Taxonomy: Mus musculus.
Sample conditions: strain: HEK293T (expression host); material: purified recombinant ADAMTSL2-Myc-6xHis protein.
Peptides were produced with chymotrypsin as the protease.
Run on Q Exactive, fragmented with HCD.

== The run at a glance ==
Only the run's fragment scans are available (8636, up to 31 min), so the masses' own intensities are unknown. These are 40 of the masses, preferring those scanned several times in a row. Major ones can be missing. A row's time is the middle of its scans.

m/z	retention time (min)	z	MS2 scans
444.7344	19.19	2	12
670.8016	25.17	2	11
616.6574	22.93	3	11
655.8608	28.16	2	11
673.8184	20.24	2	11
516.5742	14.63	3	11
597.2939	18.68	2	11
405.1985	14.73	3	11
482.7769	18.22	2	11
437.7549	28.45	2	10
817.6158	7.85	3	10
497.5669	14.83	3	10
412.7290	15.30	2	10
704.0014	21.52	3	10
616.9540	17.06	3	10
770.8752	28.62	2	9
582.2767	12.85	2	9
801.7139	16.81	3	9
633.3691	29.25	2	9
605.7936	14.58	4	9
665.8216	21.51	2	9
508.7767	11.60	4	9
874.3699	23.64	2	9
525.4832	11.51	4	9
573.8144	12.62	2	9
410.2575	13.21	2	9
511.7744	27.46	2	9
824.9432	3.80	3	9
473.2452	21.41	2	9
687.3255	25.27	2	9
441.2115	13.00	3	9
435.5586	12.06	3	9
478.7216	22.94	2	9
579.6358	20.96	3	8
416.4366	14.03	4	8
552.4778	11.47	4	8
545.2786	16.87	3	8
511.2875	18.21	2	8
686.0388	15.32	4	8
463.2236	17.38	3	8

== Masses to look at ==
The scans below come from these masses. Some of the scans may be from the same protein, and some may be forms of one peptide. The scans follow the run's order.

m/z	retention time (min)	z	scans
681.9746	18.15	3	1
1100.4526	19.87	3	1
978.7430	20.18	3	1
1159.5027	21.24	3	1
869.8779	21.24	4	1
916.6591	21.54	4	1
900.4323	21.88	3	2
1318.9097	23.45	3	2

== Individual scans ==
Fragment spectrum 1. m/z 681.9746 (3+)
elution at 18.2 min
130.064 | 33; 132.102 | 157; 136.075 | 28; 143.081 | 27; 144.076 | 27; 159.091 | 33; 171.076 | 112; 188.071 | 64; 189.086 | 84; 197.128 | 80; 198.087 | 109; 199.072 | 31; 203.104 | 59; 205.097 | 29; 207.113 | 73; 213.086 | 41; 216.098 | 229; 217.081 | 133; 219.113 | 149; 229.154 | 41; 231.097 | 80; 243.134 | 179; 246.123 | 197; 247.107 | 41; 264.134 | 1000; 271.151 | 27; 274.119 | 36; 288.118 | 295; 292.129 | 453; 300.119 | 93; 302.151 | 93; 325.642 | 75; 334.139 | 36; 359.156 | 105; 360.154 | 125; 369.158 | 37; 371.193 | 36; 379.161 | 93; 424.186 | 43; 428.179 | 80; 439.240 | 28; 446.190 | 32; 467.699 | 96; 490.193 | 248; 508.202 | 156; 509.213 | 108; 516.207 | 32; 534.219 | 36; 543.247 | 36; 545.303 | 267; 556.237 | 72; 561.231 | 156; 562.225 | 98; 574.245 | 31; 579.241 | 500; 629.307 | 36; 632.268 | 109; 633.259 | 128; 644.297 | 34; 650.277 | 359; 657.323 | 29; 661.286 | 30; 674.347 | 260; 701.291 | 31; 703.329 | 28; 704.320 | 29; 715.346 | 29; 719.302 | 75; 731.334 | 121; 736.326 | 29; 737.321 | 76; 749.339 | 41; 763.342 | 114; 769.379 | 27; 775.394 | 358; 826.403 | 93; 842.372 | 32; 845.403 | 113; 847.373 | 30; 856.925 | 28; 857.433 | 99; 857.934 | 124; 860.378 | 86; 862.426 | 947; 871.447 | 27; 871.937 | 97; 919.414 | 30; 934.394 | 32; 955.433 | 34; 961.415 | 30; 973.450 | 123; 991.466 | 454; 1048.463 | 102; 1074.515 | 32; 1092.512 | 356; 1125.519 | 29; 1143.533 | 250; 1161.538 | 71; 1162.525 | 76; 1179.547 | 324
Sequences that fit:
1. [+57.0215]-SFSEAASQSTESTERQEL - 75%
Explained peaks:
- 132.102: y1
- 143.081: int AA
- 171.076: int ST-18
- 189.086: int ST
- 198.087: int SQ-18
- 199.072: int SE-18
- 203.104: int TE-28
- 213.086: int TE-18
- 216.098: int SQ
- 217.081: int SE
- 231.097: int TE
- 243.134: y2-18
- 264.134: a2
- 274.119: b2-18
- 288.118: int SEA
- 292.129: b2
- 359.156: int SEAA
- 371.193: y3-18
- 379.161: b3
- 446.190: int QSTE
- 490.193: b4-18
- 508.202: b4
- 545.303: y4
- 561.231: b5-18
- 579.241: b5
- 632.268: b6-18
- 650.277: b6
- 657.323: y5-17
- 674.347: y5
- 719.302: b7-18
- 775.394: y6
- 845.403: y7-17
- 862.426: y7
- 934.394: b9-18
- 973.450: y8-18
- 991.466: y8
- 1074.515: y9-18
- 1092.512: y9
- 1161.538: y10-18
- 1162.525: y10-17
- 1179.547: y10

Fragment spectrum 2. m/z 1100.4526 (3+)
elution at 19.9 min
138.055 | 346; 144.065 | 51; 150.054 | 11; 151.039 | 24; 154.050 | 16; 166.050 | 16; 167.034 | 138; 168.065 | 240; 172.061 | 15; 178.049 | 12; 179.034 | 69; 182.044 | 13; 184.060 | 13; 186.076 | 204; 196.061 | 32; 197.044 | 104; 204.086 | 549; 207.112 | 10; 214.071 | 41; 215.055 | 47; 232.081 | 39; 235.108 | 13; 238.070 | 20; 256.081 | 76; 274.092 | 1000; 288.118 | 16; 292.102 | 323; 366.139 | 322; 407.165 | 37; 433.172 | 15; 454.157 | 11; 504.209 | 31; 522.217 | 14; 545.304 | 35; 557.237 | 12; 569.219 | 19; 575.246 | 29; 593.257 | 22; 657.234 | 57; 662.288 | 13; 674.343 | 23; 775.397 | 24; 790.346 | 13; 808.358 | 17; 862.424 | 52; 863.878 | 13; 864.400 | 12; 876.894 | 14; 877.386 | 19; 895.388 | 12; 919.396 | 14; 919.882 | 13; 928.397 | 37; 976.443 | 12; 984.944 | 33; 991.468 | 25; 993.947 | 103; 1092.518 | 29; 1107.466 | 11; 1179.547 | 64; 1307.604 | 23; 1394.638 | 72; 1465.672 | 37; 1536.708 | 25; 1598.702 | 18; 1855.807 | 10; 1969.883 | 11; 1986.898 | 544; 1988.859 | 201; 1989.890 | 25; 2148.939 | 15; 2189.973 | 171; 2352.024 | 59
Sequences that fit:
1. SFSEAASQSTESTERQEL with O-linked sugar of composition HexNAc2Hex2NeuAc2 (+1312.455 Da) (unlocalised) - 90%
Explained peaks:
- 138.055: HexNAc fragment
- 144.065: HexNAc fragment
- 168.065: HexNAc-2H2O
- 186.076: HexNAc-H2O
- 204.086: HexNAc
- 207.112: a2
- 235.108: b2
- 274.092: NeuAc-H2O
- 288.118: int SEA
- 292.102: NeuAc
- 366.139: HexHexNAc
- 433.172: b4-18
- 504.209: b5-18
- 522.217: b5
- 545.304: y4
- 575.246: b6-18
- 593.257: b6
- 657.234: HexHexNAcNeuAc
- 674.343: y5
- 775.397: y6
- 790.346: b8-18
- 862.424: y7
- 863.878: b16(2+)
- 876.894: y16(2+)
- 895.388: b9
- 919.396: b17-18(2+)
- 919.882: b17-17(2+)
- 928.397: b17(2+)
- 991.468: y8
- 993.947: Y0(2+)
- 1092.518: y9
- 1107.466: b11-18
- 1179.547: y10
- 1307.604: y11
- 1394.638: y12
- 1465.672: y13
- 1536.708: y14
- 1598.702: b15
- 1855.807: b17
- 1986.898: Y0
- 2189.973: Y1

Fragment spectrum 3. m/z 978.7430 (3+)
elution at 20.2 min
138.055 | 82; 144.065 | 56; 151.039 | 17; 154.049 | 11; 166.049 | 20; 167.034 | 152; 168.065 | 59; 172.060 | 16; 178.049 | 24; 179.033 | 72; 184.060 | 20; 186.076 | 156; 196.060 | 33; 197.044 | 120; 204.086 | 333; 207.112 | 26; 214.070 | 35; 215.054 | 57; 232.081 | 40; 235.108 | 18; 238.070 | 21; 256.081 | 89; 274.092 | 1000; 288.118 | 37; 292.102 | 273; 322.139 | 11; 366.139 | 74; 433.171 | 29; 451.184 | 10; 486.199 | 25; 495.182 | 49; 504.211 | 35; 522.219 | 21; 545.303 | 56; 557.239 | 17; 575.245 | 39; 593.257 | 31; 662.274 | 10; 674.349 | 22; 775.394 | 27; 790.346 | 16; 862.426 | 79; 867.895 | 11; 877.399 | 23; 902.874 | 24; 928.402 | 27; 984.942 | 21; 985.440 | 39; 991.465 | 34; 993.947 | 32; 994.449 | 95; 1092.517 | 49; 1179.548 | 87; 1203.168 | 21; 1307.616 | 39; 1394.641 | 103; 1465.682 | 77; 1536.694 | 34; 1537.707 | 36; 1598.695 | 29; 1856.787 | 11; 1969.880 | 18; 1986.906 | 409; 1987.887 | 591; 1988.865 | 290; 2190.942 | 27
Sequences that fit:
1. SFSEAASQSTESTERQEL and O-linked sugar of composition HexNAc1Hex1NeuAc2 (+947.323 Da), position not fixed by the fragments - 90%
Explained peaks:
- 138.055: HexNAc fragment
- 144.065: HexNAc fragment
- 168.065: HexNAc-2H2O
- 186.076: HexNAc-H2O
- 204.086: HexNAc
- 207.112: a2
- 235.108: b2
- 274.092: NeuAc-H2O
- 288.118: int SEA
- 292.102: NeuAc
- 322.139: b3
- 366.139: HexHexNAc
- 433.171: b4-18
- 451.184: b4
- 504.211: b5-18
- 522.219: b5
- 545.303: y4
- 575.245: b6-18
- 593.257: b6
- 662.274: b7-18
- 674.349: y5
- 775.394: y6
- 862.426: y7
- 867.895: y16-18(2+)
- 928.402: b17(2+)
- 991.465: y8
- 993.947: Y0(2+)
- 1092.517: y9
- 1179.548: y10
- 1307.616: y11
- 1394.641: y12
- 1465.682: y13
- 1598.695: b15
- 1986.906: Y0

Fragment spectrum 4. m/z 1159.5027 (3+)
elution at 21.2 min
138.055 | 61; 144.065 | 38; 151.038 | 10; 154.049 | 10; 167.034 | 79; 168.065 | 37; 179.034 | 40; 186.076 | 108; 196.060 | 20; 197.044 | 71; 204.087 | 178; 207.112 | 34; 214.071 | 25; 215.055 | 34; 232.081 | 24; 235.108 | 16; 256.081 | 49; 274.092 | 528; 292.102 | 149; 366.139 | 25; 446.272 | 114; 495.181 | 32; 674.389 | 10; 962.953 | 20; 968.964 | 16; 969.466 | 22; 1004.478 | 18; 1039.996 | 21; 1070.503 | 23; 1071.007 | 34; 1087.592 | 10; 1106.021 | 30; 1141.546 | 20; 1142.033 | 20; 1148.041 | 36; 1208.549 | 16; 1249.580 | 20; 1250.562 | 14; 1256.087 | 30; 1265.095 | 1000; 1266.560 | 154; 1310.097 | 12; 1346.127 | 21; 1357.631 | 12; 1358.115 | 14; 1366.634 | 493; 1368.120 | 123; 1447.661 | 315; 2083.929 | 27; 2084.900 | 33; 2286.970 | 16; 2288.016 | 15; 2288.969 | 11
Sequences that fit: no reliable match

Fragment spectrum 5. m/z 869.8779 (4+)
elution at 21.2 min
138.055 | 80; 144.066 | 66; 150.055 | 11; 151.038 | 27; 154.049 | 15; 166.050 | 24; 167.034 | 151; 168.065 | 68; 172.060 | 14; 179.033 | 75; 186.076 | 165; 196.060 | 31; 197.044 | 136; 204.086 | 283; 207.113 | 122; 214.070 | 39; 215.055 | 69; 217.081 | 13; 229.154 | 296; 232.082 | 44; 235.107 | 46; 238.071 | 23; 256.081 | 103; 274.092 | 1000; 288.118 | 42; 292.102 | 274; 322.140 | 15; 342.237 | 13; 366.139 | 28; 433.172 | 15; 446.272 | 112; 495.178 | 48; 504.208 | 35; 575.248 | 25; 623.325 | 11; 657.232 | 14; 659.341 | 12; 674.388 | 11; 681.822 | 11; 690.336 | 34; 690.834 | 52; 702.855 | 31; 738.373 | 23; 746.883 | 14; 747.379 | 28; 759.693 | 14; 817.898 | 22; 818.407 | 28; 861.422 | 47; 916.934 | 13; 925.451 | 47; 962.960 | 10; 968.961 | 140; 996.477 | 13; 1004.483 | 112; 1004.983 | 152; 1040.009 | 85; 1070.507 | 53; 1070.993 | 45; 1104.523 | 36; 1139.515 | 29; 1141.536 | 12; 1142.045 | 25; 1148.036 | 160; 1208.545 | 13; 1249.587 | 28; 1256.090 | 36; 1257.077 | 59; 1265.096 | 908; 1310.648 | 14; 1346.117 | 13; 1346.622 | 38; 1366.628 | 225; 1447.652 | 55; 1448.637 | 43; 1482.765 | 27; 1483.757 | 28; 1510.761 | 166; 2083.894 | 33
Sequences that fit:
1. SFSEAASQSTESTERQELDSARL + O-linked sugar of composition HexNAc1Hex1NeuAc2 (+947.323 Da) (site open) - 90%
Explained peaks:
- 138.055: HexNAc fragment
- 144.066: HexNAc fragment
- 168.065: HexNAc-2H2O
- 186.076: HexNAc-H2O
- 204.086: HexNAc
- 207.113: a2
- 217.081: int SE
- 235.107: b2
- 274.092: NeuAc-H2O
- 288.118: int SEA
- 292.102: NeuAc
- 322.140: b3
- 366.139: HexHexNAc
- 433.172: b4-18
- 446.272: y4
- 504.208: b5-18
- 575.248: b6-18
- 657.232: HexHexNAcNeuAc
- 659.341: y11(2+)
- 674.388: y6
- 702.855: y12(2+)
- 817.898: y14(2+)
- 818.407: y14(2+)+i
- 861.422: y15(2+)
- 916.934: y16-17(2+)
- 925.451: y16(2+)
- 968.961: y17(2+)
- 1004.483: y18(2+)
- 1004.983: y18(2+)+i
- 1040.009: y19(2+)
- 1104.523: y20(2+)
- 1139.515: y21-17(2+)
- 1148.036: y21(2+)
- 1265.096: Y0(2+)
- 1366.628: Y1(2+)
- 2083.894: b19

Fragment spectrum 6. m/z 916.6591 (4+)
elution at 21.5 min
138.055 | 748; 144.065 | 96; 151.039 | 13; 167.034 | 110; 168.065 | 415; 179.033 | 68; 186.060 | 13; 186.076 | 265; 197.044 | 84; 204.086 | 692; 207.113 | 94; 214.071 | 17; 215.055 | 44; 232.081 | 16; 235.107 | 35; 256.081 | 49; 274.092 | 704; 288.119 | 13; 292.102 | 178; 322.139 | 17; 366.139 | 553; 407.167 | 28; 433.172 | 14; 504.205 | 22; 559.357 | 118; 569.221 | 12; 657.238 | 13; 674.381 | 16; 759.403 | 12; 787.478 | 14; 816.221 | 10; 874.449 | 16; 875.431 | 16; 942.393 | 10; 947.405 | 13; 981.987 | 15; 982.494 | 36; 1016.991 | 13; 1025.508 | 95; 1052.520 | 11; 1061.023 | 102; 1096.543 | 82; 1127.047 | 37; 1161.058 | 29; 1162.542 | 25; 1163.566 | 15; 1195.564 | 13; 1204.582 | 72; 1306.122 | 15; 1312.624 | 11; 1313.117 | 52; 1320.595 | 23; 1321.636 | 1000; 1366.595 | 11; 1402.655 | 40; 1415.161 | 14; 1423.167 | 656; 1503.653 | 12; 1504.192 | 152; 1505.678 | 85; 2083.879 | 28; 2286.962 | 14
Sequences that fit:
1. SFSEAASQSTESTERQELDSARLL with O-linked sugar of composition HexNAc2Hex2NeuAc1 (+1021.360 Da); the site is not settled - 90%
Explained peaks:
- 138.055: HexNAc fragment
- 144.065: HexNAc fragment
- 168.065: HexNAc-2H2O
- 186.076: HexNAc-H2O
- 204.086: HexNAc
- 207.113: a2
- 235.107: b2
- 274.092: NeuAc-H2O
- 288.119: int SEA
- 292.102: NeuAc
- 322.139: b3
- 366.139: HexHexNAc
- 433.172: b4-18
- 504.205: b5-18
- 559.357: y5
- 657.238: HexHexNAcNeuAc
- 674.381: y6
- 759.403: y13(2+)
- 787.478: y7
- 874.449: y15(2+)
- 981.987: y17(2+)
- 1016.991: y18-17(2+)
- 1025.508: y18(2+)
- 1052.520: y19-17(2+)
- 1061.023: y19(2+)
- 1096.543: y20(2+)
- 1161.058: y21(2+)
- 1195.564: y22-18(2+)
- 1204.582: y22(2+)
- 1321.636: Y0(2+)
- 1423.167: Y1(2+)
- 2083.879: b19

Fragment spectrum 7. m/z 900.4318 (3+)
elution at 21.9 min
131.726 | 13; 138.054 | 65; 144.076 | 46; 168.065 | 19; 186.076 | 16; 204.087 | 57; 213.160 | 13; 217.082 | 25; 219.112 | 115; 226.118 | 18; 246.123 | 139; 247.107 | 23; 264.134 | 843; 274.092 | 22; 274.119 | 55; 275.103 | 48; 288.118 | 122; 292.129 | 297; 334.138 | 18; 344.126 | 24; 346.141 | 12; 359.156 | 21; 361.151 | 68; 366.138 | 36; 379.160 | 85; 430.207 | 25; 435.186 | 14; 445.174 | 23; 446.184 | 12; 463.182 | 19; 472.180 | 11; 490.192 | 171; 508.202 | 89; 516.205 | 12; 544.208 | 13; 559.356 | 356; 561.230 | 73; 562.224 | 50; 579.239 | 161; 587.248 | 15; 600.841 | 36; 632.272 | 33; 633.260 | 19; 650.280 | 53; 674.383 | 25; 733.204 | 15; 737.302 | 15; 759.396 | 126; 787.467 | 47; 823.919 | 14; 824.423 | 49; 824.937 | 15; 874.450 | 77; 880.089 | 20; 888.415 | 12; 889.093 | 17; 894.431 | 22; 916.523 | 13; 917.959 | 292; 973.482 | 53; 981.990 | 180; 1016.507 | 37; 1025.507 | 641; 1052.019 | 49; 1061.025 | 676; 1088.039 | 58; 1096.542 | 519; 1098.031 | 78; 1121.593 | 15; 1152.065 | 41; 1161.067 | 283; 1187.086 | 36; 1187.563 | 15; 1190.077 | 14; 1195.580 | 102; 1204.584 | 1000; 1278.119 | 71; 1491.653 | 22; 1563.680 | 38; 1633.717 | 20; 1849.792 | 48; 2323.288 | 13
Sequences that fit:
1. [+57.0215]-SFSEAASQSTESTERQELDSARLL - 80%
Explained peaks:
- 217.082: int SE
- 264.134: a2
- 274.119: b2-18
- 288.118: int SEA
- 292.129: b2
- 359.156: int SEAA
- 361.151: b3-18
- 379.160: b3
- 430.207: int DSAR
- 435.186: int FSEA
- 490.192: b4-18
- 508.202: b4
- 559.356: y5
- 561.230: b5-18
- 579.239: b5
- 600.841: y10(2+)
- 632.272: b6-18
- 650.280: b6
- 674.383: y6
- 737.302: b7
- 759.396: y13(2+)
- 787.467: y7
- 823.919: y14(2+)
- 874.450: y15(2+)
- 894.431: precursor-18(3+)
- 916.523: y8
- 917.959: y16(2+)
- 973.482: y17-17(2+)
- 981.990: y17(2+)
- 1016.507: y18-18(2+)
- 1025.507: y18(2+)
- 1052.019: y19-18(2+)
- 1061.025: y19(2+)
- 1088.039: y20-17(2+)
- 1096.542: y20(2+)
- 1152.065: y21-18(2+)
- 1161.067: y21(2+)
- 1195.580: y22-18(2+)
- 1204.584: y22(2+)
- 1278.119: y23(2+)

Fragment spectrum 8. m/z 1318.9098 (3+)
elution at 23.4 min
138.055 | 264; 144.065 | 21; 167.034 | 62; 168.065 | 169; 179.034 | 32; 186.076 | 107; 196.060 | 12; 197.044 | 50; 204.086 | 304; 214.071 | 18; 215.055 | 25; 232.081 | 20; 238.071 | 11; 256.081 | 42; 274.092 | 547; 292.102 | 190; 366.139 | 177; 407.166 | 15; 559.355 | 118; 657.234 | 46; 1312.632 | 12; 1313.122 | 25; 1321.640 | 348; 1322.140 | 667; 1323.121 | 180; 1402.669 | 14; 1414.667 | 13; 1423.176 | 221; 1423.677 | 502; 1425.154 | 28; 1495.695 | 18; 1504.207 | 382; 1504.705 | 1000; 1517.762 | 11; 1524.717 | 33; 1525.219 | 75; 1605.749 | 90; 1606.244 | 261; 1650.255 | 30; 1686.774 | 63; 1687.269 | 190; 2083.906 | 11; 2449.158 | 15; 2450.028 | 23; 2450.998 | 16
Sequences that fit: unknown

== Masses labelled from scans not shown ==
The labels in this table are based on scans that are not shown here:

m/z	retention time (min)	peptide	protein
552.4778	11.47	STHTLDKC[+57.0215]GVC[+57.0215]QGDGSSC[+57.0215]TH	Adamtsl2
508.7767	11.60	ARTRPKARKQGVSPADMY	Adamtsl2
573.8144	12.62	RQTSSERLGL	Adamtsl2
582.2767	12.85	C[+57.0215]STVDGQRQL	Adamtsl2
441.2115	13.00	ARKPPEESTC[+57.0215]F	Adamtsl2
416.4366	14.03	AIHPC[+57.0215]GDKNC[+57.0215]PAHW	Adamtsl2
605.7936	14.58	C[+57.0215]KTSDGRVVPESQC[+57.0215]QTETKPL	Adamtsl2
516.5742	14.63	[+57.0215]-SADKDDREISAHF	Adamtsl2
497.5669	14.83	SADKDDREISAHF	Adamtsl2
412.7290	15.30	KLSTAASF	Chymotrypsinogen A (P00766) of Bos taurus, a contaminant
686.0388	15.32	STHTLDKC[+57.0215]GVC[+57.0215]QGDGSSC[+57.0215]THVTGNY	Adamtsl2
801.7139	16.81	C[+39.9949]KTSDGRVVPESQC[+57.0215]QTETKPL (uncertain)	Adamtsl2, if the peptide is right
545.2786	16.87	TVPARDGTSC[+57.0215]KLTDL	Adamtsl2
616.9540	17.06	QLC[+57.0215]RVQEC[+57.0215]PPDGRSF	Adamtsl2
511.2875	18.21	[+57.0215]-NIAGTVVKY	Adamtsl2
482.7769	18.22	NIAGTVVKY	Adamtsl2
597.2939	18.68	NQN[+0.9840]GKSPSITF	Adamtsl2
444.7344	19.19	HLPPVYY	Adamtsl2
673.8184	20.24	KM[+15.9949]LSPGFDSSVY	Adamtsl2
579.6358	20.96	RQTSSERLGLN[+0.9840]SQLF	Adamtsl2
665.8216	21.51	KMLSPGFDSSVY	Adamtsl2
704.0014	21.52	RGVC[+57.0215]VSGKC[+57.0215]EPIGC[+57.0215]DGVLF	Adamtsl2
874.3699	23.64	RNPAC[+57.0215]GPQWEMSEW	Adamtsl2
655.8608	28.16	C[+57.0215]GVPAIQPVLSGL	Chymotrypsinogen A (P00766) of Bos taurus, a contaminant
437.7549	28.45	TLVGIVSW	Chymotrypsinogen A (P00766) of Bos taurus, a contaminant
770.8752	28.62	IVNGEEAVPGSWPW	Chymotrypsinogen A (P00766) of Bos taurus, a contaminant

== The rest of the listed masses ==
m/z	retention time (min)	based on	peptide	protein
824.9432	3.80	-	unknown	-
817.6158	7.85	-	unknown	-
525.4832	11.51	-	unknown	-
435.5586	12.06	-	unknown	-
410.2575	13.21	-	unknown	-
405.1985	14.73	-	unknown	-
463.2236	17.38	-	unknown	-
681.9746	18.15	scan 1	[+57.0215]-SFSEAASQSTESTERQEL (uncertain)	Adamtsl2, if the peptide is right
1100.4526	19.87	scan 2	SFSEAASQSTESTERQEL plus O-linked sugar of composition HexNAc2Hex2NeuAc2 (+1312.455 Da), site not determined	Adamtsl2
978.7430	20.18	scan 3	SFSEAASQSTESTERQEL plus O-linked sugar of composition HexNAc1Hex1NeuAc2 (+947.323 Da), site not determined	Adamtsl2
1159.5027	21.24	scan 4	unknown	-
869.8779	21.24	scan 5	SFSEAASQSTESTERQELDSARL plus O-linked sugar of composition HexNAc1Hex1NeuAc2 (+947.323 Da), site not determined	Adamtsl2
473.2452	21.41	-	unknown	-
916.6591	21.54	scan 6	SFSEAASQSTESTERQELDSARLL + O-linked sugar of composition HexNAc2Hex2NeuAc1 (+1021.360 Da) (site open)	Adamtsl2
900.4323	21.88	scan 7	[+57.0215]-SFSEAASQSTESTERQELDSARLL (uncertain)	Adamtsl2, if the peptide is right
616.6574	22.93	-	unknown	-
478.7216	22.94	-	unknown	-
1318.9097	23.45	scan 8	unknown	-
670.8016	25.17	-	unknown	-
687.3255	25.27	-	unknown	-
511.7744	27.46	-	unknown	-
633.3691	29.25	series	likely a PEG-type polymer or detergent, in a series 44.026 Da apart in neutral mass	-

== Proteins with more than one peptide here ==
- Scans 2, 3, 5 and 6: 3 peptides of ADAMTS-like protein 2 (Adamtsl2, Q7TSK7). These scans cover residues 345-368 of its 957 residues. Scans 1 and 7 may belong here too.